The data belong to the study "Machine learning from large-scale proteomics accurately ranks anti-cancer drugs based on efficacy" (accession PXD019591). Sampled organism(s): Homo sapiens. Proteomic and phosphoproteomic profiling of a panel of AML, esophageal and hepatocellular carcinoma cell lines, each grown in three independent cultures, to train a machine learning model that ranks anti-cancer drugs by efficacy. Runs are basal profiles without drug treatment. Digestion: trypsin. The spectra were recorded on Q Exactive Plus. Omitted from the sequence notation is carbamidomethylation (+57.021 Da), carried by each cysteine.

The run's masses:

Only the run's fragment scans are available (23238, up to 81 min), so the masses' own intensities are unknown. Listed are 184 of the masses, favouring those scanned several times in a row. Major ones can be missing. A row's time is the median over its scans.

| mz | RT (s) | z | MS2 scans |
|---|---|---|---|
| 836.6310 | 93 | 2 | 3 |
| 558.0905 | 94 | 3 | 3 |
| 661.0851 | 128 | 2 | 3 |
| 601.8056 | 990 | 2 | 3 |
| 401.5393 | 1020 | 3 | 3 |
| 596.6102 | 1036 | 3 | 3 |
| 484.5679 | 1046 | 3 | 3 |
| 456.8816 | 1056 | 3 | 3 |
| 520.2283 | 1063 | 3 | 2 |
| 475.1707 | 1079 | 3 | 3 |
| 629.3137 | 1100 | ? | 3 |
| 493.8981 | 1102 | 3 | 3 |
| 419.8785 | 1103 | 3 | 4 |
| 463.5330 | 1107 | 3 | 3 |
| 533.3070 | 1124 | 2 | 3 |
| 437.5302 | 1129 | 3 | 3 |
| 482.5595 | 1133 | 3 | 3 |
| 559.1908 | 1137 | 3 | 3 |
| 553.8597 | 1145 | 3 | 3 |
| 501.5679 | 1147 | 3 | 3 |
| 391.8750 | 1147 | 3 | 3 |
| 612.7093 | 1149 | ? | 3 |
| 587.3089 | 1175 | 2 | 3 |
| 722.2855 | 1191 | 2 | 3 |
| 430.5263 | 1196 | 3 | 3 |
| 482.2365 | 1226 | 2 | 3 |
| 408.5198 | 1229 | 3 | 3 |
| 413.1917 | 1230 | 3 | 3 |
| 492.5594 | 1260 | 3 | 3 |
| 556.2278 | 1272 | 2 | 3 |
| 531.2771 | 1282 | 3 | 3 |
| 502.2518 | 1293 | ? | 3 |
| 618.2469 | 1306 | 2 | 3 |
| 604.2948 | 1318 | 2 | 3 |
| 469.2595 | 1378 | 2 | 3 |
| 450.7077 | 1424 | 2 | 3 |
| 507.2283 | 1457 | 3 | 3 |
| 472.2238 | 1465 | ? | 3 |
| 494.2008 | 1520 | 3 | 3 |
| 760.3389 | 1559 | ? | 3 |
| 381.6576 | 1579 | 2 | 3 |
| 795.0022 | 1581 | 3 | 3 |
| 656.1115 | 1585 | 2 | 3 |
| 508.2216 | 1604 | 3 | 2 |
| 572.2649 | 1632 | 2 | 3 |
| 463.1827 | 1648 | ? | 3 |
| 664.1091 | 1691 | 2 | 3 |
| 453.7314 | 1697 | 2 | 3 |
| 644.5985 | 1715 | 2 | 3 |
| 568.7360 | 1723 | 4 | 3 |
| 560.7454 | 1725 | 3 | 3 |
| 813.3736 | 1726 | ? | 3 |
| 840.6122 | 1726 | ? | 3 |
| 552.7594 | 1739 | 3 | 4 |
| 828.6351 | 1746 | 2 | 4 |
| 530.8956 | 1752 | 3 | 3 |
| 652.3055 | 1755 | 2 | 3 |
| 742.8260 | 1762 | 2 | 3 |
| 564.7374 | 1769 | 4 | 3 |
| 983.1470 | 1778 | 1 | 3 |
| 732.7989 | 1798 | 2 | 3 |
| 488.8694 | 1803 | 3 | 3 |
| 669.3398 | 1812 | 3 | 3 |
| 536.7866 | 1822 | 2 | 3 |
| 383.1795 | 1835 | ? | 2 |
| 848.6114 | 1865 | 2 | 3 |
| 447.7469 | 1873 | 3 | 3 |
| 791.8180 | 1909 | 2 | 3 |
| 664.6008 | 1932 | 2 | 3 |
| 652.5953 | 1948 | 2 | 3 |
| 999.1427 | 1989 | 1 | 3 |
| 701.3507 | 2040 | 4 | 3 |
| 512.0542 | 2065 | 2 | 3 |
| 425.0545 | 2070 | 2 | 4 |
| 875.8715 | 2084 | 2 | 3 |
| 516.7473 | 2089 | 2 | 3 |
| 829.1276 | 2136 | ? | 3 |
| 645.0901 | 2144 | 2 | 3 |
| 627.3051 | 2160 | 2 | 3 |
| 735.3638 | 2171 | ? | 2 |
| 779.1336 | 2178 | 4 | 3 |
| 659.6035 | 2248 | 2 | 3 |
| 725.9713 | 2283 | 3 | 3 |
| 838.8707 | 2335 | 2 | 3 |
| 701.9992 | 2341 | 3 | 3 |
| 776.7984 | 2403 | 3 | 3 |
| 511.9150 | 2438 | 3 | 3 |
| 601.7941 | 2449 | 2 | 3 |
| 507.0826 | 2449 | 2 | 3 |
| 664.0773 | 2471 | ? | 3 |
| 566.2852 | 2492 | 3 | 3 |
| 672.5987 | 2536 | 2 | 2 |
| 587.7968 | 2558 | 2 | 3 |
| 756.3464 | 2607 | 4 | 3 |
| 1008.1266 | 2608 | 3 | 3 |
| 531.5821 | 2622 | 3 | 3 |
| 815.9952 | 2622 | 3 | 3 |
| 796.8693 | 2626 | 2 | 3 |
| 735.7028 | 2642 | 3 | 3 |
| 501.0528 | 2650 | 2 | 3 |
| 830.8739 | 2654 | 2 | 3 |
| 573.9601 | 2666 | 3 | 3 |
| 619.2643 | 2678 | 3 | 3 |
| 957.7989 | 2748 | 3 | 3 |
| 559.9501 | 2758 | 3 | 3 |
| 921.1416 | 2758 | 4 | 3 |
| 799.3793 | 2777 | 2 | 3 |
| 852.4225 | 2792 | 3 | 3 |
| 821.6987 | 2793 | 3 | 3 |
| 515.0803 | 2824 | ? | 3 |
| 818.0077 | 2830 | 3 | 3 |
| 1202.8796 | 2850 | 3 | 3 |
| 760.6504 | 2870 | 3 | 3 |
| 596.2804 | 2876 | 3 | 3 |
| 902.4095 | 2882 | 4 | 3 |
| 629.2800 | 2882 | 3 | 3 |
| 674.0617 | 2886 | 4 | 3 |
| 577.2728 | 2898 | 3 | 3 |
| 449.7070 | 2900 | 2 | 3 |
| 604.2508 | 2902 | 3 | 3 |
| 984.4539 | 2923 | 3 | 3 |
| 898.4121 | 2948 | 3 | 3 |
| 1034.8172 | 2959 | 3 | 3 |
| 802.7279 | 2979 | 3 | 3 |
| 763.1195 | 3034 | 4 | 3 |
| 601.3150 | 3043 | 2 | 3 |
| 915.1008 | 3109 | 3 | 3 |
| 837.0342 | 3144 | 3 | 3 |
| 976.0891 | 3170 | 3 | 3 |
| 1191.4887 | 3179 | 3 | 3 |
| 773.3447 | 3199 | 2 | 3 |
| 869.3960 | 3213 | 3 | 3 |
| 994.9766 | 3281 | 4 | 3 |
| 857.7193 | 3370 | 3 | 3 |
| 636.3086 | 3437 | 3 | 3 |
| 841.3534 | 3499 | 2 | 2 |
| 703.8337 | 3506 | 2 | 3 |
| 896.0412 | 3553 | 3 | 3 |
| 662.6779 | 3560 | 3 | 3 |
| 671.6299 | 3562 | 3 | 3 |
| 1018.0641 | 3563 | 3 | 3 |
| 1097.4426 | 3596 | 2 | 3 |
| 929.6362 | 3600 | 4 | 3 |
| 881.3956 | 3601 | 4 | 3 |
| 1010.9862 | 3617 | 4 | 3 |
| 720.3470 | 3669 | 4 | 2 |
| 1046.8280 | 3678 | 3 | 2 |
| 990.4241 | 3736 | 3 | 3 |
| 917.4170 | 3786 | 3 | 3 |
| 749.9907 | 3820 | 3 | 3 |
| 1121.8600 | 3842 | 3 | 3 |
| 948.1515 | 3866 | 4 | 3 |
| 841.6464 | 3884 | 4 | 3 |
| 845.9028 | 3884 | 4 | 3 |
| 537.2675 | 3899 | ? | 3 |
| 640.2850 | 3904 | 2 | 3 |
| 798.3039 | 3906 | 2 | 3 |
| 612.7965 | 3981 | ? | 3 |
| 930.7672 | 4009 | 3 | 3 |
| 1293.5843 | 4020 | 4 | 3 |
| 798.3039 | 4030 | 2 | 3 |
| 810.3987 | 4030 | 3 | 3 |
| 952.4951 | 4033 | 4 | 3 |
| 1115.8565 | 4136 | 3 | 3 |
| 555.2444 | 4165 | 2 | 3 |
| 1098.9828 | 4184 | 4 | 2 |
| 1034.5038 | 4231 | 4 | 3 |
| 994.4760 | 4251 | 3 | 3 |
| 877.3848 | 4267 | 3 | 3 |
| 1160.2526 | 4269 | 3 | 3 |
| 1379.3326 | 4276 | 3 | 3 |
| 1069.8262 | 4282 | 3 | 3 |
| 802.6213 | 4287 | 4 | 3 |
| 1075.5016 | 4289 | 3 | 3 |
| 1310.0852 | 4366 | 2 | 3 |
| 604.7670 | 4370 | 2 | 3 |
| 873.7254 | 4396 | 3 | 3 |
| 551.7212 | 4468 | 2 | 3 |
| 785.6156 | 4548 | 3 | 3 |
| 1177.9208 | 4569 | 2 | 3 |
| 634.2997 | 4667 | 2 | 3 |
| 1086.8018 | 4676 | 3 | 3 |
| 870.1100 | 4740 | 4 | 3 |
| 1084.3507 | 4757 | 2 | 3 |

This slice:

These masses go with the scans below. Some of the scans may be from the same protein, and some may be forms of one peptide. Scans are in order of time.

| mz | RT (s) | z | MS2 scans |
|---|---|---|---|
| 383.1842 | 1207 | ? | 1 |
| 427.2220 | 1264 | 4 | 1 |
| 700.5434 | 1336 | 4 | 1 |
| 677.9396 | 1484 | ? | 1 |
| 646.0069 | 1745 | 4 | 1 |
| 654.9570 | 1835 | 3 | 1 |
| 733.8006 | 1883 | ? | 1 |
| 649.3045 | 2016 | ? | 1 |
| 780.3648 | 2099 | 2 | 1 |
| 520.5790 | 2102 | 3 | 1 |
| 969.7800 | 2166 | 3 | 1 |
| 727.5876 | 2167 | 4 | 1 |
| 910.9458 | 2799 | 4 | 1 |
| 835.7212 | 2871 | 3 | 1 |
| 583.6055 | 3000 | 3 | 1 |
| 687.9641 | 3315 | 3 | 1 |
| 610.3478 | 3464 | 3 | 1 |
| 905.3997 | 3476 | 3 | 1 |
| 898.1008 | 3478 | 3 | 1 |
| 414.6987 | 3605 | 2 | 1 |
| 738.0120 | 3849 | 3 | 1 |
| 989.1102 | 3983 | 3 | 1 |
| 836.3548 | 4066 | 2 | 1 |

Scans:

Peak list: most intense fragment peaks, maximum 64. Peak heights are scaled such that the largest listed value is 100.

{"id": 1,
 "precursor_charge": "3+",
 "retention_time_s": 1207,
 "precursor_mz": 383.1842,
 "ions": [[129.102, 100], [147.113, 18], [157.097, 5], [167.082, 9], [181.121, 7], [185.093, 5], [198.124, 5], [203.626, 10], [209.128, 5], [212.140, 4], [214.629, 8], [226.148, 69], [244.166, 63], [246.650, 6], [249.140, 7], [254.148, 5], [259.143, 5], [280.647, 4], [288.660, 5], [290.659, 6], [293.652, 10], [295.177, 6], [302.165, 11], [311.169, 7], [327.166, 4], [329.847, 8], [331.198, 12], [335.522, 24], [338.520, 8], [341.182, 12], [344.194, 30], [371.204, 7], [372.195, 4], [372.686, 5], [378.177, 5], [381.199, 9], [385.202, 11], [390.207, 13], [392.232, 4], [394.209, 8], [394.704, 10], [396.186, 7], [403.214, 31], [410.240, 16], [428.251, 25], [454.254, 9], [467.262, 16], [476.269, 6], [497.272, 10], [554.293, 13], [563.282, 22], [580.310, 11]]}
Explained peaks:
m/z 147.113: y1
m/z 244.166: y2
m/z 331.198: y3
m/z 428.251: y4
m/z 214.629: y4 2+
m/z 129.102: y1-H2O
m/z 157.097: y3-H2O 2+
m/z 410.240: y4-H2O
m/z 497.272: y5-H3PO4
m/z 249.140: y5-H3PO4 2+
Best candidate: LPSSPAS[Phospho]PSPK, likely; else LPSS[Phospho]PASPSPK, unlikely
Source protein: Band 4.1-like protein 1 (EPB41L1, Q9H4G0)

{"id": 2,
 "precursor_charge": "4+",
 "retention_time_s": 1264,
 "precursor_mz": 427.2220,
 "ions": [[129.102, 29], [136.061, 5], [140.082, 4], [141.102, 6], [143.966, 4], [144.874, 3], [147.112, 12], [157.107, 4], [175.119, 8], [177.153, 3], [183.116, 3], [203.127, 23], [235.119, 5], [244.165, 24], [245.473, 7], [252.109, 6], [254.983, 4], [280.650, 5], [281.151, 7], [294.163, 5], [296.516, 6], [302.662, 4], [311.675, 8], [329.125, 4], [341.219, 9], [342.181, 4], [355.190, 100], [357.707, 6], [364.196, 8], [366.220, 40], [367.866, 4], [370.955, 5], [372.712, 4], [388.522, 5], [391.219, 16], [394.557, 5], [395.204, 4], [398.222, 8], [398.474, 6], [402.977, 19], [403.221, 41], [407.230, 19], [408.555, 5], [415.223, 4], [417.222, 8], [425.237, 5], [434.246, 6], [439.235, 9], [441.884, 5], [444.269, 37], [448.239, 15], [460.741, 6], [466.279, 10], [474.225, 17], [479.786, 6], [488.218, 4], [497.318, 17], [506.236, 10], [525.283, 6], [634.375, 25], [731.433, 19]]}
Explained peaks:
m/z 147.112: y1
m/z 244.165: y2
m/z 341.219: y3
m/z 497.318: y4
m/z 634.375: y5
m/z 731.433: y6
m/z 366.220: y6 2+
m/z 488.218: b8 2+
m/z 129.102: y1-H2O
m/z 357.707: y6-NH3 2+
m/z 311.675: b5-H2O 2+
m/z 355.190: b6-H3PO4 2+
m/z 439.235: b8-H3PO4 2+
m/z 391.219: PHR internal
Best candidate: RERPTS[Phospho]PAPHRPPK, possible; else RERPT[Phospho]SPAPHRPPK, possible
Source protein: NAD-dependent protein deacylase sirtuin-6 (SIRT6, Q8N6T7)

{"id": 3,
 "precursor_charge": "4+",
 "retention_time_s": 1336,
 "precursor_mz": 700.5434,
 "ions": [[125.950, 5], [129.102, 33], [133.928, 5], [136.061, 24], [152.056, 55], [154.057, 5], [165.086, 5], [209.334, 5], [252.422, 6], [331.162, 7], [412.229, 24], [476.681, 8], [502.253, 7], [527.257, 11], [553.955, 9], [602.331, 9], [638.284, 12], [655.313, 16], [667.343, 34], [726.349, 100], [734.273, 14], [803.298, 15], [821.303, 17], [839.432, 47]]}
Explained peaks:
m/z 412.229: y3
m/z 527.257: y4
m/z 655.313: y5
m/z 726.349: y6
m/z 839.432: y7
m/z 331.162: b3
m/z 734.273: b7
m/z 821.303: b8
m/z 129.102: y1-H2O
m/z 638.284: y5-NH3
m/z 803.298: b8-H2O
Best candidate: KSDGACDSPSSDKENS[Phospho]SQIAQDHQK, unlikely; else KSDGACDSPSS[Phospho]DKENSSQIAQDHQK, unlikely; else KSDGACDSPS[Phospho]SDKENSSQIAQDHQK, unlikely; else KSDGACDSPSSDKENSS[Phospho]QIAQDHQK, unlikely
Source protein: Tyrosine-protein kinase BAZ1B (BAZ1B, Q9UIG0), if the peptide is right

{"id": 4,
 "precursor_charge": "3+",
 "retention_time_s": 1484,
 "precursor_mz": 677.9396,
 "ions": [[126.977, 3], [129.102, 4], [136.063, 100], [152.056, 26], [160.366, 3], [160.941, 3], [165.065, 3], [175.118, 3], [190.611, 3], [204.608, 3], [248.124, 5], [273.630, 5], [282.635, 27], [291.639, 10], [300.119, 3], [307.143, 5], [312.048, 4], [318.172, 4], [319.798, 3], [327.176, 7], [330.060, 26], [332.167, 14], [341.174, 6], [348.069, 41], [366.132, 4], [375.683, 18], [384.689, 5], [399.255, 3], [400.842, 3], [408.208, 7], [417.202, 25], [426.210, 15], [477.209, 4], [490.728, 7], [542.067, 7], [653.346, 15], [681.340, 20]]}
Explained peaks:
m/z 477.209: y4
m/z 408.208: b4
m/z 204.608: b4 2+
m/z 248.124: b5 2+
m/z 291.639: b6 2+
m/z 681.340: b7
m/z 341.174: b7 2+
m/z 282.635: b6-H2O 2+
m/z 332.167: b7-H2O 2+
m/z 375.683: b8-H3PO4 2+
m/z 426.210: b9-H3PO4 2+
m/z 490.728: b10-H3PO4 2+
m/z 653.346: a7
Best candidate: RGGHSSVS[Phospho]TESESSSFHSS, unlikely; else RGGHSSVST[Phospho]ESESSSFHSS, unlikely; else RGGHSSVSTESESSS[Phospho]FHSS, unlikely
Source protein: C-X-C chemokine receptor type 4 (CXCR4, P61073), if the peptide is right

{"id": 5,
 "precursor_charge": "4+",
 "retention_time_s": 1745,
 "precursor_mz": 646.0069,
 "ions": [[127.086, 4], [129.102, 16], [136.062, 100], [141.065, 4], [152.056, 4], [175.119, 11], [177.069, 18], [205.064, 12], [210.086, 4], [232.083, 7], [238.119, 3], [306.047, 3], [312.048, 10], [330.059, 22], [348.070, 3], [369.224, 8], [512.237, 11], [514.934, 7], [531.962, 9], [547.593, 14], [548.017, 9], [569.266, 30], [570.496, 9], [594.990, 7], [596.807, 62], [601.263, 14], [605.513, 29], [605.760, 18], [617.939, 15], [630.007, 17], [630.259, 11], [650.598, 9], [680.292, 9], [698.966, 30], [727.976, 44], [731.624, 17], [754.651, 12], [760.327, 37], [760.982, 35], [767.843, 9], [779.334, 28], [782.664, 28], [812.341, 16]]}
Explained peaks:
m/z 175.119: y1
m/z 569.266: y5
m/z 650.598: y16 3+
m/z 731.624: y19 3+
m/z 594.990: y21 4+
m/z 205.064: b2
m/z 767.843: y13-H3PO4 2+
m/z 141.065: b2-CH4SO
m/z 238.119: b3-CH4SO
m/z 177.069: a2
m/z 630.007: parent-CH4SO 4+
m/z 630.259: parent-CH4SO 4+ isotope
Best candidate: M[Oxidation]GPSGGEGMEPERRDS[Phospho]QDGSSYR, likely; else M[Oxidation]GPS[Phospho]GGEGMEPERRDSQDGSSYR, unlikely
Source protein: LIM and SH3 domain protein 1 (LASP1, Q14847)

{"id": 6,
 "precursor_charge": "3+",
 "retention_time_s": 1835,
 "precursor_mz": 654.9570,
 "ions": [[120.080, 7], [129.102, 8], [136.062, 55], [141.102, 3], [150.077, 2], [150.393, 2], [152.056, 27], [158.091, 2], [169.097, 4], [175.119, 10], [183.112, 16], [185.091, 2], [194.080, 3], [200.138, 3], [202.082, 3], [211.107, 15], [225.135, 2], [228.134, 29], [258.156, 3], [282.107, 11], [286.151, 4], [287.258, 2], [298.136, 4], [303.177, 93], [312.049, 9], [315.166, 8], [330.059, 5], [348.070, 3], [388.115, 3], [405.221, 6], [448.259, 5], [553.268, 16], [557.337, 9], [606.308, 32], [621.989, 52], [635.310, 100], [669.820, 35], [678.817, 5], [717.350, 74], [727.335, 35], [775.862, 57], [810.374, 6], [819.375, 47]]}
Explained peaks:
m/z 175.119: y1
m/z 303.177: y2
m/z 717.350: y6
m/z 635.310: y11 2+
m/z 228.134: b2
m/z 315.166: b3
m/z 158.091: y1-NH3
m/z 286.151: y2-NH3
m/z 669.820: y12-H3PO4 2+
m/z 727.335: y13-H3PO4 2+
m/z 775.862: y14-H3PO4 2+
m/z 819.375: y15-H3PO4 2+
m/z 211.107: b2-NH3
m/z 298.136: b3-NH3
m/z 200.138: a2
m/z 185.091: SP internal
m/z 202.082: NS internal
m/z 553.268: PPRSD internal
Best candidate: LNSPDS[Phospho]PPRSDPTTDQR, probable
Source protein: Serum response factor (SRF, P11831)

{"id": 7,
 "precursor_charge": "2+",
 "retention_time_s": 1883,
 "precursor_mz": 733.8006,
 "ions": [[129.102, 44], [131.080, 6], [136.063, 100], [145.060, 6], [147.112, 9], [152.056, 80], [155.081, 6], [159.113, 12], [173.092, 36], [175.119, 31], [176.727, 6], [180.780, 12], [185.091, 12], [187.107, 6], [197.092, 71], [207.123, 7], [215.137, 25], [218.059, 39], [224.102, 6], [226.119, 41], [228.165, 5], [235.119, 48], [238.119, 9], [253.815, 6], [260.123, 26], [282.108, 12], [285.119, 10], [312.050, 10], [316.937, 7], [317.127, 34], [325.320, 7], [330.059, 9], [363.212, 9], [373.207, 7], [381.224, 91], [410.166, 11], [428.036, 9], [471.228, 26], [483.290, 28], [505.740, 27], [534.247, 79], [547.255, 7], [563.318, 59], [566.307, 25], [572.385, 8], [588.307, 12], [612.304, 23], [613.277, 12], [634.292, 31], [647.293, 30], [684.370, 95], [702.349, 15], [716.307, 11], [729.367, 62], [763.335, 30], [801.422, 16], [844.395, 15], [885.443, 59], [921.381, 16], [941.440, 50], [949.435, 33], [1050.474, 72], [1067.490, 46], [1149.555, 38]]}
Explained peaks:
m/z 147.112: y1
m/z 381.224: y3
m/z 566.307: y5
m/z 729.367: y6
m/z 844.395: y7
m/z 941.440: y8
m/z 471.228: y8 2+
m/z 129.102: y1-H2O
m/z 363.212: y3-H2O
m/z 505.740: y9-H3PO4 2+
m/z 1067.490: y10-H3PO4
m/z 534.247: y10-H3PO4 2+
m/z 613.277: y12-H3PO4 2+
m/z 197.092: b2-H2O
m/z 187.107: a2
Best candidate: [Acetyl]-TASGS[Phospho]PDYGQPHK, confident
Source protein: Friend leukemia integration 1 transcription factor (FLI1, Q01543)

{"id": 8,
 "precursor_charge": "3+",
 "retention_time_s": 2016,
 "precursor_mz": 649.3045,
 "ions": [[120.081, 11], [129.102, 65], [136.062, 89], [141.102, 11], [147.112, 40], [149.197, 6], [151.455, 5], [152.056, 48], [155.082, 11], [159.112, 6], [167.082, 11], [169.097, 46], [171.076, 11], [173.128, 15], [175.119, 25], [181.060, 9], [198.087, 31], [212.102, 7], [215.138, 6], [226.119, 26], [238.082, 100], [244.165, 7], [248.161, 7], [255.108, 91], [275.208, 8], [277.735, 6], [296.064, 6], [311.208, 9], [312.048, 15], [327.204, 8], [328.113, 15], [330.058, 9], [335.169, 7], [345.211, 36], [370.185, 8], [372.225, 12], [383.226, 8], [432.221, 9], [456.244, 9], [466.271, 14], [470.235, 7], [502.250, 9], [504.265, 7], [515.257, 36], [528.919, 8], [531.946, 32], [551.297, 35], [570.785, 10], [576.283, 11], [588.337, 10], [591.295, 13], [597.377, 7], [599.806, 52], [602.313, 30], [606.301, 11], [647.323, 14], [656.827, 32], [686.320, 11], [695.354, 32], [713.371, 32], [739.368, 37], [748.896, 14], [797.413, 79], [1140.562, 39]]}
Explained peaks:
m/z 147.112: y1
m/z 248.161: y2
m/z 345.211: y3
m/z 602.313: y5
m/z 739.368: y6
m/z 370.185: y6 2+
m/z 1140.562: y10
m/z 570.785: y10 2+
m/z 606.301: y11 2+
m/z 656.827: y12 2+
m/z 713.371: y13 2+
m/z 748.896: y14 2+
m/z 797.413: y15 2+
m/z 531.946: y15 3+
m/z 296.064: b2
m/z 129.102: y1-H2O
m/z 327.204: y3-H2O
m/z 456.244: y4-NH3
m/z 198.087: b2-H3PO4
m/z 255.108: b3-H3PO4
m/z 226.119: GPA internal
m/z 383.226: PALT internal
Best candidate: S[Phospho]QGPALTASQSVHEQPTK, confident
Source protein: TRAF2 and NCK-interacting protein kinase (TNIK, Q9UKE5)

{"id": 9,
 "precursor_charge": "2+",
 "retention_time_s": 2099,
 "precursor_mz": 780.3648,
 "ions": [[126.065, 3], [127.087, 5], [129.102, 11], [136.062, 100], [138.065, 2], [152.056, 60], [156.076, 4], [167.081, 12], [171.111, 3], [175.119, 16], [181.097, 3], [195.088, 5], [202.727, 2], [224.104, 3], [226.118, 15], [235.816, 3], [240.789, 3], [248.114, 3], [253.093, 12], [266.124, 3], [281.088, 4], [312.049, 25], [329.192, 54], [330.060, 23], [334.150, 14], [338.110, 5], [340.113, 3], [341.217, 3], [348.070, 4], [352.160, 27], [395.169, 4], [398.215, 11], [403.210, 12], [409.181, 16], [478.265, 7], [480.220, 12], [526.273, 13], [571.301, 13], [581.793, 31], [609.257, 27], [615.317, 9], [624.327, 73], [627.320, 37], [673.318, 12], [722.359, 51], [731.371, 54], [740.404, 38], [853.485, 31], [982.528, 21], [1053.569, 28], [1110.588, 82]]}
Explained peaks:
m/z 175.119: y1
m/z 329.192: y3
m/z 673.318: y12 2+
m/z 352.160: b3
m/z 409.181: b4
m/z 480.220: b5
m/z 609.257: b6
m/z 398.215: y4-H3PO4
m/z 526.273: y5-H3PO4
m/z 627.320: y6-H3PO4
m/z 740.404: y7-H3PO4
m/z 853.485: y8-H3PO4
m/z 982.528: y9-H3PO4
m/z 1053.569: y10-H3PO4
m/z 1110.588: y11-H3PO4
m/z 624.327: y12-H3PO4 2+
m/z 334.150: b3-H2O
m/z 731.371: parent-H3PO4 2+
m/z 195.088: HG internal
m/z 253.093: DH internal
m/z 266.124: HGA internal
m/z 395.169: HGAE internal
Best candidate: VDHGAEIITQS[Phospho]PGR, confident
Source protein: Microtubule-associated protein 2 (MAP2, P11137)

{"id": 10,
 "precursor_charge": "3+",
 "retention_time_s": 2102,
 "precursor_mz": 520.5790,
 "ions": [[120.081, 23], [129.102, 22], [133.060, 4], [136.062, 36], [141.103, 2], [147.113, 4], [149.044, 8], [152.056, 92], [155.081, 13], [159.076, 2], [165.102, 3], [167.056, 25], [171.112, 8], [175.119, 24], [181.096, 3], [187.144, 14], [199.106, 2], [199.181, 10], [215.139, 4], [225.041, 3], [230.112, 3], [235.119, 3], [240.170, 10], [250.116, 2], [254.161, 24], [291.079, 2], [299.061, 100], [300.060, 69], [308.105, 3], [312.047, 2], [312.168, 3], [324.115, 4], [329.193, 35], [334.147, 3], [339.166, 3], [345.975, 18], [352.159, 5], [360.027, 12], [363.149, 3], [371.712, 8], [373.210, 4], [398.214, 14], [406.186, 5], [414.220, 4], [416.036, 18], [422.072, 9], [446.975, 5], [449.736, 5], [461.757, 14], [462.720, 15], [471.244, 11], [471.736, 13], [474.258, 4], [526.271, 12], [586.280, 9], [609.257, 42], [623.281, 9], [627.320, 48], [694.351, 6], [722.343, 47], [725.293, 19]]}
Same neutral mass as scan 9, in a different charge state and at about the same time. The peaks in common include scan 9's b3, b6, y1 and y3.
Explained peaks:
m/z 175.119: y1
m/z 329.193: y3
m/z 165.102: y3 2+
m/z 725.293: y6
m/z 363.149: y6 2+
m/z 352.159: b3
m/z 609.257: b6
m/z 722.343: b7
m/z 312.168: y3-NH3
m/z 398.214: y4-H3PO4
m/z 526.271: y5-H3PO4
m/z 627.320: y6-H3PO4
m/z 334.147: b3-H2O
m/z 694.351: a7
Best candidate: VDHGAEIITQS[Phospho]PGR, confident
Source protein: Microtubule-associated protein 2 (MAP2, P11137)

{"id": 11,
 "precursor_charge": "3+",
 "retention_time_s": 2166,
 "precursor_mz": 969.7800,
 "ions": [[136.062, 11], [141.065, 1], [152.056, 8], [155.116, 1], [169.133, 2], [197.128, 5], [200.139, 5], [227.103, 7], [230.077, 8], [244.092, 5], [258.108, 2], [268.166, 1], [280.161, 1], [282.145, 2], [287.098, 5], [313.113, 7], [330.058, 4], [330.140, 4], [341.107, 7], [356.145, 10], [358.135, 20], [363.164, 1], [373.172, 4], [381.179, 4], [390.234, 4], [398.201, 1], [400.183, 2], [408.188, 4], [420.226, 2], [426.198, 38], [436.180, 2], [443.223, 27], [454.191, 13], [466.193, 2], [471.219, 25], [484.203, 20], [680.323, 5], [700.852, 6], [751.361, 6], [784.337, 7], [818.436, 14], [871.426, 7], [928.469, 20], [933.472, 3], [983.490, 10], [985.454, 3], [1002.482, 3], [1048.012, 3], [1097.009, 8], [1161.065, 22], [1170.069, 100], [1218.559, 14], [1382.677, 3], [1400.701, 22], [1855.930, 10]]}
Explained peaks:
m/z 390.234: y3
m/z 818.436: y7
m/z 244.092: b3
m/z 358.135: b4
m/z 471.219: b5
m/z 1002.482: y9-H3PO4
m/z 1400.701: y13-H3PO4
m/z 700.852: y13-H3PO4 2+
m/z 1855.930: y18-H3PO4
m/z 928.469: y18-H3PO4 2+
m/z 1097.009: y20-H2O 2+
m/z 1170.069: y22-H3PO4 2+
m/z 341.107: b4-NH3
m/z 454.191: b5-NH3
m/z 330.140: a4
m/z 443.223: a5
m/z 169.133: PV-CO internal
m/z 197.128: PV internal
m/z 227.103: PE internal
m/z 230.077: DN internal
m/z 258.108: EQ internal
m/z 268.166: PVA internal
m/z 287.098: GDN internal
m/z 356.145: PEE internal
m/z 400.183: GDNI internal
m/z 484.203: PEEQ internal
m/z 680.323: PEEQPV internal
Best candidate: AGDNIPEEQPVASTPTTVS[Phospho]DGENKKDK, possible; else AGDNIPEEQPVASTPT[Phospho]TVSDGENKKDK, unlikely; else AGDNIPEEQPVASTPTT[Phospho]VSDGENKKDK, unlikely
Source protein: Thioredoxin-related transmembrane protein 2 (TMX2, Q9Y320)

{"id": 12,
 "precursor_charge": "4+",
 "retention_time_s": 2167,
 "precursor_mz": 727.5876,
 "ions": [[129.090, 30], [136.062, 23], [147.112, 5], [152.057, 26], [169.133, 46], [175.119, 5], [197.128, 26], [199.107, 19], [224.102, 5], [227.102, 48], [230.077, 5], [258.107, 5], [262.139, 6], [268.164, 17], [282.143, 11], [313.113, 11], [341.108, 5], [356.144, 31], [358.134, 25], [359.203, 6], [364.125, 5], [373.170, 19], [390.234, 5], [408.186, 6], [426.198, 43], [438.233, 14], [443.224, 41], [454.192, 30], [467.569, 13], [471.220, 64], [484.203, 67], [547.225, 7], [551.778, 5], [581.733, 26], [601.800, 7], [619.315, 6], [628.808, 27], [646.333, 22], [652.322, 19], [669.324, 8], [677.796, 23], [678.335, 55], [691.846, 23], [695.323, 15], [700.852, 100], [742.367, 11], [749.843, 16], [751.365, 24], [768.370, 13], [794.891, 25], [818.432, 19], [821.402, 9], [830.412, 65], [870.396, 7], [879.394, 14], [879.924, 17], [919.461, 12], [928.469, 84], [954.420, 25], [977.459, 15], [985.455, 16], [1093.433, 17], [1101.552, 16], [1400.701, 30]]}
Explained peaks:
m/z 147.112: y1
m/z 262.139: y2
m/z 390.234: y3
m/z 818.432: y7
m/z 749.843: y13 2+
m/z 879.394: y16 2+
m/z 977.459: y18 2+
m/z 358.134: b4
m/z 471.220: b5
m/z 954.420: b9
m/z 1101.552: y10-H3PO4
m/z 601.800: y11-H3PO4 2+
m/z 652.322: y12-H3PO4 2+
m/z 1400.701: y13-H3PO4
m/z 700.852: y13-H3PO4 2+
m/z 794.891: y15-H3PO4 2+
m/z 830.412: y16-H3PO4 2+
m/z 870.396: y16-H2O 2+
m/z 928.469: y18-H3PO4 2+
m/z 341.108: b4-NH3
m/z 454.192: b5-NH3
m/z 443.224: a5
m/z 169.133: PV-CO internal
m/z 197.128: PV internal
m/z 199.107: TP internal
m/z 227.102: PE internal
m/z 230.077: DN internal
m/z 258.107: EQ internal
m/z 268.164: PVA internal
m/z 356.144: PEE internal
m/z 484.203: PEEQ internal
Best candidate: AGDNIPEEQPVASTPTTVS[Phospho]DGENKKDK, likely; else AGDNIPEEQPVASTPTT[Phospho]VSDGENKKDK, unlikely
Source protein: Thioredoxin-related transmembrane protein 2 (TMX2, Q9Y320)

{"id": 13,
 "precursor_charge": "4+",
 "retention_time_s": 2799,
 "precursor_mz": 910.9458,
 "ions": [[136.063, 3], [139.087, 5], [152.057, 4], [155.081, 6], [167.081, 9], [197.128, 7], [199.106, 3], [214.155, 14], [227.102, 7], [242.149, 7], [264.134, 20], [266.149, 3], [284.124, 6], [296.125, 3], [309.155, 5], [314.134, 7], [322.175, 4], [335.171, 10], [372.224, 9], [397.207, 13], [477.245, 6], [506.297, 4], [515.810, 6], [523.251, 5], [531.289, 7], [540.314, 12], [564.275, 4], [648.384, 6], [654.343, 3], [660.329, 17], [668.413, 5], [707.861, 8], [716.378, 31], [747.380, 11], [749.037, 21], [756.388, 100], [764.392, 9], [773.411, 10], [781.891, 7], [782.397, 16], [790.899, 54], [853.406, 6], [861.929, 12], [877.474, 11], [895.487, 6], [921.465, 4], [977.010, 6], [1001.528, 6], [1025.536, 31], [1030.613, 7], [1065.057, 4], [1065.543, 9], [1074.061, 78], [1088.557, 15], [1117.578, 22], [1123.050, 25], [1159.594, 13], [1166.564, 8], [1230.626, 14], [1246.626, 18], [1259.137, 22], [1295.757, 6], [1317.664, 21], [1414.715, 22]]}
Explained peaks:
m/z 372.224: y3
m/z 540.314: y5
m/z 668.413: y6
m/z 1030.613: y9
m/z 515.810: y9 2+
m/z 861.929: y15 2+
m/z 1123.050: y20 2+
m/z 749.037: y20 3+
m/z 1166.564: y21 2+
m/z 853.406: y23 3+
m/z 242.149: b2
m/z 782.397: b8
m/z 895.487: b9
m/z 1295.757: y12-H3PO4
m/z 648.384: y12-H3PO4 2+
m/z 977.010: y18-H3PO4 2+
m/z 1025.536: y19-H3PO4 2+
m/z 1074.061: y20-H3PO4 2+
m/z 1117.578: y21-H3PO4 2+
m/z 1230.626: y23-H3PO4 2+
m/z 1259.137: y24-H3PO4 2+
m/z 322.175: b3-NH3
m/z 506.297: b5-NH3
m/z 764.392: b8-H2O
m/z 877.474: b9-H2O
m/z 1065.543: b11-H2O
m/z 214.155: a2
m/z 155.081: GP internal
m/z 197.128: PV internal
m/z 199.106: PE-CO internal
m/z 227.102: PE internal
m/z 266.149: PPA internal
m/z 284.124: GPE internal
m/z 296.125: PES-H2O internal
m/z 314.134: PES internal
m/z 397.207: PALD internal
m/z 523.251: PPAQE internal
Best candidate: QLPALDGSLMGPESPPAQEEEAPVS[Phospho]PHKKPAPQK, probable
Source protein: Protein KRI1 homolog (KRI1, Q8N9T8)

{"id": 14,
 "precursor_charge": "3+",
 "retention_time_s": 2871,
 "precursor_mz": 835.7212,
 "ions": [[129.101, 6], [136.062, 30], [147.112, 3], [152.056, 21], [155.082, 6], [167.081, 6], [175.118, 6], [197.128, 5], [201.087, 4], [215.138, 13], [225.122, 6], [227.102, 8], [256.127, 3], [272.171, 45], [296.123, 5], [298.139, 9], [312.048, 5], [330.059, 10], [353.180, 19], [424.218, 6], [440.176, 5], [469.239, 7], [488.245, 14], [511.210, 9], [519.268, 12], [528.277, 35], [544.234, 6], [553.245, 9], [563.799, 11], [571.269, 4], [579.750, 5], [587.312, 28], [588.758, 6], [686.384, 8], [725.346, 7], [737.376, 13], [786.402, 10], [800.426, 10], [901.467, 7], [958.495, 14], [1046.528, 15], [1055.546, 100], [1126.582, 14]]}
Explained peaks:
m/z 175.118: y1
m/z 272.171: y2
m/z 488.245: y4
m/z 587.312: y5
m/z 686.384: y6
m/z 800.426: y7
m/z 901.467: y8
m/z 958.495: y9
m/z 1055.546: y10
m/z 528.277: y10 2+
m/z 1126.582: y11
m/z 563.799: y11 2+
m/z 571.269: b5
m/z 519.268: y10-H2O 2+
m/z 225.122: b2-H2O
m/z 353.180: b3-H2O
m/z 424.218: b4-H2O
m/z 725.346: b7-H3PO4
m/z 215.138: a2
m/z 155.082: PG internal
m/z 201.087: AE internal
m/z 227.102: PE internal
m/z 256.127: PGT internal
m/z 298.139: PEA internal
m/z 469.239: PGTNV internal
Best candidate: ELQAEAT[Phospho]VSGSPEAPGTNVVSEPR, possible; else ELQAEATVSGS[Phospho]PEAPGTNVVSEPR, unlikely; else ELQAEATVS[Phospho]GSPEAPGTNVVSEPR, unlikely
Source protein: UBX domain-containing protein 6 (UBXN6, Q9BZV1)

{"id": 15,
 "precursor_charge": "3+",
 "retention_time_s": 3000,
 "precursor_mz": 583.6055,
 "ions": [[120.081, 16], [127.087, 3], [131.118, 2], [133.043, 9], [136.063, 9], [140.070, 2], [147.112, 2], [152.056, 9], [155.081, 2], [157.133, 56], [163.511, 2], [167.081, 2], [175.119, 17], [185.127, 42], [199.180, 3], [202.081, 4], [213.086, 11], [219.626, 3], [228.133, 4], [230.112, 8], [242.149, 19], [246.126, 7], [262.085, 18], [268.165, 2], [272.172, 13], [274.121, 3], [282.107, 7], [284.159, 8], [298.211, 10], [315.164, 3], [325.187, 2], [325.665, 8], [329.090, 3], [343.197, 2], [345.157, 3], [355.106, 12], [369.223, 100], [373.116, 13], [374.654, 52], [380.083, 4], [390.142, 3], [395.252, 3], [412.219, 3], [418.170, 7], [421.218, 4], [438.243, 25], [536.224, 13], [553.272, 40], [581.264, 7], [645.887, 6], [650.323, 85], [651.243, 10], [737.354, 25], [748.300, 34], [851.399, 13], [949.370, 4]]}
Explained peaks:
m/z 175.119: y1
m/z 272.172: y2
m/z 369.223: y3
m/z 536.224: y4
m/z 651.243: y5
m/z 748.300: y6
m/z 374.654: y6 2+
m/z 418.170: y7 2+
m/z 949.370: y8
m/z 185.127: b2
m/z 298.211: b3
m/z 438.243: y4-H3PO4
m/z 219.626: y4-H3PO4 2+
m/z 553.272: y5-H3PO4
m/z 650.323: y6-H3PO4
m/z 325.665: y6-H3PO4 2+
m/z 737.354: y7-H3PO4
m/z 851.399: y8-H3PO4
m/z 157.133: a2
m/z 202.081: NS internal
m/z 213.086: PD internal
m/z 228.133: LN internal
m/z 230.112: QT internal
m/z 242.149: IQ internal
m/z 246.126: CL-CO internal
m/z 262.085: TC internal
m/z 274.121: CL internal
m/z 315.164: LNS internal
m/z 325.187: IQT-H2O internal
m/z 343.197: IQT internal
m/z 380.083: PDS[Phospho] internal
m/z 390.142: QTC internal
m/z 412.219: LNSP internal
m/z 133.043: immonium C(cam)
Best candidate: ALIQTCLNSPDS[Phospho]PPR, confident
Source protein: Serum response factor (SRF, P11831)

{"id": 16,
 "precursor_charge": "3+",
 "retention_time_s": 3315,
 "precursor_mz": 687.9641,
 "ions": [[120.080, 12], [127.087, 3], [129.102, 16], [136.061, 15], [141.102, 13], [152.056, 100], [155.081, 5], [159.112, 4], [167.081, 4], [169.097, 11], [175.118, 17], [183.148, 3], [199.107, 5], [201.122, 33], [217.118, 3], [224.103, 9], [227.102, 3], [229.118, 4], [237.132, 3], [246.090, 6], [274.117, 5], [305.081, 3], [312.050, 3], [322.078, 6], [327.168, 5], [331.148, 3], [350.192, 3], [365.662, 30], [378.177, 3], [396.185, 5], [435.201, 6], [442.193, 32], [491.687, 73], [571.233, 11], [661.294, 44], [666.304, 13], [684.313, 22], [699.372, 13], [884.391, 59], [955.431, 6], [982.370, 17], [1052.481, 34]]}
Explained peaks:
m/z 175.118: y1
m/z 435.201: y3
m/z 661.294: y5
m/z 331.148: y5 2+
m/z 982.370: y8
m/z 491.687: y8 2+
m/z 229.118: b2
m/z 365.662: y6-H3PO4 2+
m/z 884.391: y8-H3PO4
m/z 955.431: y9-H3PO4
m/z 1052.481: y10-H3PO4
m/z 201.122: a2
m/z 127.087: PG-CO internal
m/z 141.102: PA-CO internal
m/z 155.081: PG internal
m/z 169.097: PA internal
m/z 199.107: PT internal
m/z 227.102: PE internal
m/z 322.078: PGS[Phospho] internal
m/z 327.168: PTGA internal
m/z 442.193: PTGAD internal
m/z 571.233: PTGADE internal
Best candidate: DLPTGADELPAPGS[Phospho]PEMER, probable
Source protein: Phosphoinositide 3-kinase regulatory subunit 6 (PIK3R6, Q5UE93)

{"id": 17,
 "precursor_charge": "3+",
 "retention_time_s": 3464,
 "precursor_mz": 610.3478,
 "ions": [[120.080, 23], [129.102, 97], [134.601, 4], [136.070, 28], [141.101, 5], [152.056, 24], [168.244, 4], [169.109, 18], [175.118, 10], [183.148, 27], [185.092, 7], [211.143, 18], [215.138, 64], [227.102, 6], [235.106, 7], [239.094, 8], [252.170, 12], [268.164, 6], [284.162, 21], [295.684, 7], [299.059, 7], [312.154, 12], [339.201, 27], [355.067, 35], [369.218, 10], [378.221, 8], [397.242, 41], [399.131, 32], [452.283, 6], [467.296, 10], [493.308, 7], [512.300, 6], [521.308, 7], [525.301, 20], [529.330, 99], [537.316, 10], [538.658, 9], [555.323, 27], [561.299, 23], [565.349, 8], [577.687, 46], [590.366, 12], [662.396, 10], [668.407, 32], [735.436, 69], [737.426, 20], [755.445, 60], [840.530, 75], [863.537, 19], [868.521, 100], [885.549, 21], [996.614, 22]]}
Explained peaks:
m/z 215.138: y2
m/z 555.323: b5
m/z 668.407: b6
m/z 755.445: b7
m/z 378.221: b7 2+
m/z 868.521: b8
m/z 996.614: b9
m/z 284.162: y3-H3PO4
m/z 397.242: y4-H3PO4
m/z 525.301: y6-H3PO4
m/z 735.436: y8-H3PO4
m/z 863.537: y9-H3PO4
m/z 120.080: b2-NH3 2+
m/z 537.316: b5-H2O
m/z 737.426: b7-H2O
m/z 369.218: b7-H2O 2+
m/z 840.530: a8
m/z 577.687: parent-H3PO4 3+
m/z 183.148: PL-CO internal
m/z 211.143: PL internal
m/z 268.164: PLG internal
m/z 339.201: PLGA internal
m/z 452.283: PLGAI internal
Best candidate: RVPTTLSIKPLGAIS[Phospho]PV, confident
Source protein: PDZ domain-containing protein 8 (PDZD8, Q8NEN9)

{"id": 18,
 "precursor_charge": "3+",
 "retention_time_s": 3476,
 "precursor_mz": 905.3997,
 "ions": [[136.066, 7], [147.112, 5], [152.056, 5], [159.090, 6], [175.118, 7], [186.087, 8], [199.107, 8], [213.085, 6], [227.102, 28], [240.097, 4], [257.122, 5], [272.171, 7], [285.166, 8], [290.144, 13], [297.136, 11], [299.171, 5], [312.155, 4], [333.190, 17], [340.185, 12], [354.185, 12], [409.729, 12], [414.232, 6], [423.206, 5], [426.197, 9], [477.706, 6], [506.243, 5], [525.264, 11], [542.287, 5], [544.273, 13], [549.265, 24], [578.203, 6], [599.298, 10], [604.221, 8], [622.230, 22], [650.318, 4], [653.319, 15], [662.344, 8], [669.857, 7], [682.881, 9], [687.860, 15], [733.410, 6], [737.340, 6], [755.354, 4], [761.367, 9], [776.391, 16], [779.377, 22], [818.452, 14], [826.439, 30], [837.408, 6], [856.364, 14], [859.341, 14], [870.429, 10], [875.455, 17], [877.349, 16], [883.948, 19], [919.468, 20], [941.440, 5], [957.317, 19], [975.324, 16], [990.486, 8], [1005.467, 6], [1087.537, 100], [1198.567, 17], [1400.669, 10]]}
Explained peaks:
m/z 147.112: y1
m/z 333.190: y2
m/z 549.265: y4
m/z 662.344: y5
m/z 776.391: y6
m/z 875.455: y7
m/z 990.486: y8
m/z 1087.537: y9
m/z 544.273: y9 2+
m/z 1400.669: y12
m/z 870.429: y15 2+
m/z 285.166: b2
m/z 975.324: b8
m/z 1198.567: y10-NH3
m/z 599.298: y10-H2O 2+
m/z 354.185: b3-H3PO4
m/z 622.230: b5-H3PO4
m/z 877.349: b8-H3PO4
m/z 957.317: b8-H2O
m/z 186.087: GQ internal
m/z 199.107: PE-CO internal
m/z 213.085: PD internal
m/z 227.102: PE internal
m/z 257.122: QQ internal
m/z 299.171: LGQ internal
m/z 312.155: PDV internal
m/z 340.185: PEL internal
m/z 414.232: VNIS internal
m/z 426.197: PDVN internal
m/z 525.264: PELGQ internal
m/z 653.319: PELGQQ internal
m/z 159.090: immonium W
Best candidate: RQS[Phospho]ST[Phospho]PSAPELGQQPDVNISEWK, possible; else RQS[Phospho]S[Phospho]TPSAPELGQQPDVNISEWK, unlikely; else RQSS[Phospho]T[Phospho]PSAPELGQQPDVNISEWK, unlikely
Source protein: Isoform 2 of Phosphorylase b kinase regulatory subunit beta (PHKB, Q93100-2) (or a close relative)

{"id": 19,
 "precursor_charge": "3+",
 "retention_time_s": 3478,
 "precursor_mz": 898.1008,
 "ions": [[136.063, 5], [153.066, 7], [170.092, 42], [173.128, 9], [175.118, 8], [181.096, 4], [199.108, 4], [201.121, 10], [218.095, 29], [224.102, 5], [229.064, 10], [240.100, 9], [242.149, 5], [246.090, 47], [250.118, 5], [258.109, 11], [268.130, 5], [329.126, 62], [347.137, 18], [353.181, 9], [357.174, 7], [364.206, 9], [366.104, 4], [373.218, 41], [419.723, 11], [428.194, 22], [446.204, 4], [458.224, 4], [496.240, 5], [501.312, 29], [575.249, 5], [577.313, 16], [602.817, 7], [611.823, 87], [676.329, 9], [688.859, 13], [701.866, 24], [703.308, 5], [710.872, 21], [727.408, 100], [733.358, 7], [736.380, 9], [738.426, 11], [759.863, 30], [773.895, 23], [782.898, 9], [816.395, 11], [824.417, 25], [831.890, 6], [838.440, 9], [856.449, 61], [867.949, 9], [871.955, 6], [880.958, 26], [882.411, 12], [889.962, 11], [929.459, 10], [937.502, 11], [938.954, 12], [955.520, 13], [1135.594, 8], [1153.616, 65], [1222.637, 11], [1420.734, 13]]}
Explained peaks:
m/z 175.118: y1
m/z 373.218: y3
m/z 501.312: y4
m/z 727.408: y6
m/z 364.206: y6 2+
m/z 856.449: y7
m/z 955.520: y8
m/z 1153.616: y10
m/z 577.313: y10 2+
m/z 759.863: y13 2+
m/z 831.890: y15 2+
m/z 882.411: y16 2+
m/z 938.954: y17 2+
m/z 246.090: b2
m/z 347.137: b3
m/z 446.204: b4
m/z 575.249: b5
m/z 703.308: b6
m/z 816.395: b7
m/z 838.440: y7-H2O
m/z 419.723: y7-H2O 2+
m/z 937.502: y8-H2O
m/z 1222.637: y11-H3PO4
m/z 611.823: y11-H3PO4 2+
m/z 1420.734: y13-H3PO4
m/z 710.872: y13-H3PO4 2+
m/z 782.898: y15-H3PO4 2+
m/z 889.962: y17-H3PO4 2+
m/z 229.064: b2-NH3
m/z 329.126: b3-H2O
m/z 428.194: b4-H2O
m/z 218.095: a2
m/z 173.128: TV-CO internal
m/z 181.096: PT-H2O internal
m/z 199.108: PT internal
m/z 201.121: TV internal
m/z 242.149: QL internal
m/z 258.109: EQ internal
m/z 357.174: VEQ internal
m/z 366.104: PTS[Phospho] internal
m/z 458.224: TVEQ internal
Best candidate: NMTVEQLLTGSPTS[Phospho]PTVEPEKPTR, confident
Source protein: (E3-independent) E2 ubiquitin-conjugating enzyme (UBE2O, Q9C0C9)

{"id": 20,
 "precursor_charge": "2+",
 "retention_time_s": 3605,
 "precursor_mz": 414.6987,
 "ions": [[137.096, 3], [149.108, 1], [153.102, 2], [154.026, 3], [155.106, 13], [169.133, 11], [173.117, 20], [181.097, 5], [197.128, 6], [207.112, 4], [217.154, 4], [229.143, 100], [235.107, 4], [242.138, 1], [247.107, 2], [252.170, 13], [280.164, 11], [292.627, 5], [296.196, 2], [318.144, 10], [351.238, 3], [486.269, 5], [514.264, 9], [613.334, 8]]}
Explained peaks:
m/z 217.154: y2
m/z 235.107: b2
m/z 318.144: b3-H3PO4
m/z 514.264: b5-H3PO4
m/z 613.334: b6-H3PO4
m/z 207.112: a2
Best candidate: AYT[Phospho]PVVV, confident
Source protein: Cyclin-dependent kinase 11A (CDK11A, Q9UQ88) (or a close relative)

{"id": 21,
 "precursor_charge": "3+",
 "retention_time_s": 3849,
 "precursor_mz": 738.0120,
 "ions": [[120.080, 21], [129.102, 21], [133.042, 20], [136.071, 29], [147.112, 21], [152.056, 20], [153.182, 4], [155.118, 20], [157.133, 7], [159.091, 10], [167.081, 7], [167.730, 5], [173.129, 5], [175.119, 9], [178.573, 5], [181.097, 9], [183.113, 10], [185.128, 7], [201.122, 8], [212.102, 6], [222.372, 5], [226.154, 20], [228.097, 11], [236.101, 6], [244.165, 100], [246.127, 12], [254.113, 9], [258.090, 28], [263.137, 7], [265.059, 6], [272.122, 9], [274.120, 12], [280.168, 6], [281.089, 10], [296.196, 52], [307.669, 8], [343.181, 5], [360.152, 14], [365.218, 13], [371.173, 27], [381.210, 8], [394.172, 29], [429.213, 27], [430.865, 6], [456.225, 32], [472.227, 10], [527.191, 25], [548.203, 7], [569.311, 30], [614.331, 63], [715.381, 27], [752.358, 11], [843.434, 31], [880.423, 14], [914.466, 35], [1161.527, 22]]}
Explained peaks:
m/z 147.112: y1
m/z 244.165: y2
m/z 614.331: y5
m/z 307.669: y5 2+
m/z 715.381: y6
m/z 843.434: y7
m/z 914.466: y8
m/z 1161.527: y10
m/z 281.089: b2
m/z 394.172: b3
m/z 129.102: y1-H2O
m/z 226.154: y2-H2O
m/z 183.113: b2-H3PO4
m/z 296.196: b3-H3PO4
m/z 456.225: b4-H3PO4
m/z 569.311: b5-H3PO4
m/z 173.129: SI-CO internal
m/z 201.122: SI internal
m/z 246.127: LC-CO internal
m/z 254.113: PSS-H2O internal
m/z 258.090: PC internal
m/z 272.122: PSS internal
m/z 274.120: LC internal
m/z 371.173: CLP internal
m/z 133.042: immonium C(cam)
Best candidate: S[Phospho]LLCLPSSISCAQTPCIPK, confident
Source protein: Pro-interleukin-16 (IL16, Q14005)

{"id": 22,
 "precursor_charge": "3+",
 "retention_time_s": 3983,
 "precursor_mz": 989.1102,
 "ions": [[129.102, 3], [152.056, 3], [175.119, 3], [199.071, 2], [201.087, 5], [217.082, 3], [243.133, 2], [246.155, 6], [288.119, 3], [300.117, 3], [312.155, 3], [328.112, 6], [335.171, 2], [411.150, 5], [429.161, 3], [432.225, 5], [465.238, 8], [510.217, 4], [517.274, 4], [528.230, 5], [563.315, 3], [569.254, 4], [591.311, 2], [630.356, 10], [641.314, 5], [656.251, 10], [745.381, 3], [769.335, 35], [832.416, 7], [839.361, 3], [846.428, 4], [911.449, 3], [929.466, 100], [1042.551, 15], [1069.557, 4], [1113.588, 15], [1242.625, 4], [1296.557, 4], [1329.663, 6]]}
Explained peaks:
m/z 175.119: y1
m/z 246.155: y2
m/z 517.274: y5
m/z 630.356: y6
m/z 745.381: y7
m/z 832.416: y8
m/z 929.466: y9
m/z 465.238: y9 2+
m/z 1042.551: y10
m/z 1113.588: y11
m/z 1242.625: y12
m/z 1329.663: y13
m/z 201.087: b2
m/z 911.449: y9-H2O
m/z 656.251: b7-H3PO4
m/z 769.335: b8-H3PO4
m/z 1296.557: b13-H3PO4
m/z 199.071: DT-H2O internal
m/z 217.082: DT internal
m/z 243.133: IE internal
m/z 288.119: SEA internal
m/z 300.117: PSD internal
m/z 328.112: PDD internal
m/z 429.161: PDDT internal
m/z 528.230: PDDTV internal
m/z 641.314: PDDTVI internal
Best candidate: AEAES[Phospho]DALPDDTVIESEALPSDIAAEAR, probable
Source protein: ATP-dependent RNA helicase DDX24 (DDX24, Q9GZR7)

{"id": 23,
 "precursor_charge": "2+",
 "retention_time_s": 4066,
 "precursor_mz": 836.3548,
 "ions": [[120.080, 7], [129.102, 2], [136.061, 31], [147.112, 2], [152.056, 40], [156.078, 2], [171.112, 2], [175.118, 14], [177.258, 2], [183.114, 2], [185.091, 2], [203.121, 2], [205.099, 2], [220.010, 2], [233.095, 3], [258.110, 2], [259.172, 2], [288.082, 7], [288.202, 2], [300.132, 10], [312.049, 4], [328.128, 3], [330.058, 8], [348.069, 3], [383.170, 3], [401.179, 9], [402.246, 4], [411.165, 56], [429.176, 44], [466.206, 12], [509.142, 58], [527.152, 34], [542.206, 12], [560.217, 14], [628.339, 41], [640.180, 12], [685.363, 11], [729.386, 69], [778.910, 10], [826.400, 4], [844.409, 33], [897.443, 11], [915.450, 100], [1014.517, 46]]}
Explained peaks:
m/z 175.118: y1
m/z 288.202: y2
m/z 402.246: y3
m/z 628.339: y5
m/z 729.386: y6
m/z 844.409: y7
m/z 915.450: y8
m/z 1014.517: y9
m/z 527.152: b4
m/z 826.400: y7-H2O
m/z 897.443: y8-H2O
m/z 328.128: b3-H3PO4
m/z 429.176: b4-H3PO4
m/z 509.142: b4-H2O
m/z 560.217: b5-H3PO4
m/z 640.180: b5-H2O
m/z 171.112: VA internal
m/z 205.099: TM-CO internal
m/z 233.095: TM internal
m/z 120.080: immonium F
Best candidate: [Gln->pyro-Glu]-QS[Phospho]FTMVADTPENLR, probable; else [Gln->pyro-Glu]-QSFT[Phospho]MVADTPENLR, unlikely
Source protein: LIM and SH3 domain protein 1 (LASP1, Q14847)

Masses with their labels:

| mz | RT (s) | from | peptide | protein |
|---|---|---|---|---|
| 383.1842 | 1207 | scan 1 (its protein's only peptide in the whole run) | LPSSPAS[Phospho]PSPK (site uncertain) | EPB41L1 (rests on one peptide) |
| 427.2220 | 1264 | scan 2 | RERPTS[Phospho]PAPHRPPK (site uncertain) | SIRT6 |
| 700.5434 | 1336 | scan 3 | KSDGACDSPSSDKENS[Phospho]SQIAQDHQK (only a guess) | BAZ1B, if the peptide is right |
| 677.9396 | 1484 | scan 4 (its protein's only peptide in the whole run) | RGGHSSVS[Phospho]TESESSSFHSS (only a guess) | CXCR4, if the peptide is right (rests on one peptide) |
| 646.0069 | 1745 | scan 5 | M[Oxidation]GPSGGEGMEPERRDS[Phospho]QDGSSYR (site uncertain) | LASP1 |
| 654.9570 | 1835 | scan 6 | LNSPDS[Phospho]PPRSDPTTDQR | SRF |
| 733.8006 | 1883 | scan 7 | [Acetyl]-TASGS[Phospho]PDYGQPHK | FLI1 |
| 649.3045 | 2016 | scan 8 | S[Phospho]QGPALTASQSVHEQPTK | TNIK |
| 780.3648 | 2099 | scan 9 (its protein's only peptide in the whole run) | VDHGAEIITQS[Phospho]PGR | MAP2 (rests on one peptide) |
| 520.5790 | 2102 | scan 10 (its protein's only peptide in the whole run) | VDHGAEIITQS[Phospho]PGR | MAP2 (rests on one peptide) |
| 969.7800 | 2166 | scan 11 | AGDNIPEEQPVASTPTTVS[Phospho]DGENKKDK (site uncertain) | TMX2 |
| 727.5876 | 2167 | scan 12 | AGDNIPEEQPVASTPTTVS[Phospho]DGENKKDK (site uncertain) | TMX2 |
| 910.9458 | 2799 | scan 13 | QLPALDGSLMGPESPPAQEEEAPVS[Phospho]PHKKPAPQK | KRI1 |
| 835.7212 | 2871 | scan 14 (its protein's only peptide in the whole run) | ELQAEAT[Phospho]VSGSPEAPGTNVVSEPR (site uncertain) | UBXN6 (rests on one peptide) |
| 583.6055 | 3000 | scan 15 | ALIQTCLNSPDS[Phospho]PPR | SRF |
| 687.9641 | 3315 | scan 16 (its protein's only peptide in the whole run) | DLPTGADELPAPGS[Phospho]PEMER | PIK3R6 (rests on one peptide) |
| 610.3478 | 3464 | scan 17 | RVPTTLSIKPLGAIS[Phospho]PV | PDZD8 |
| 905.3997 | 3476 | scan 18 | RQS[Phospho]ST[Phospho]PSAPELGQQPDVNISEWK (site uncertain) | PHKB (or a close relative) |
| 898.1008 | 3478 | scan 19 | NMTVEQLLTGSPTS[Phospho]PTVEPEKPTR | UBE2O |
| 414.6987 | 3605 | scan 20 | AYT[Phospho]PVVV | CDK11A (or a close relative) |
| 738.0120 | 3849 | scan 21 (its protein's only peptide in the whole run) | S[Phospho]LLCLPSSISCAQTPCIPK | IL16 (rests on one peptide) |
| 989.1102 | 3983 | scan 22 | AEAES[Phospho]DALPDDTVIESEALPSDIAAEAR | DDX24 |
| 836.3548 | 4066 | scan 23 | [Gln->pyro-Glu]-QS[Phospho]FTMVADTPENLR (site uncertain) | LASP1 |

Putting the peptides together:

- Scans 5 and 23: 2 peptides of LIM and SH3 domain protein 1 (LASP1, Q14847). These scans cover residues 60-73 and 131-153 of its 261 residues.
- Scans 6 and 15: 2 peptides of Serum response factor (SRF, P11831). These scans cover residues 213-235 of its 508 residues.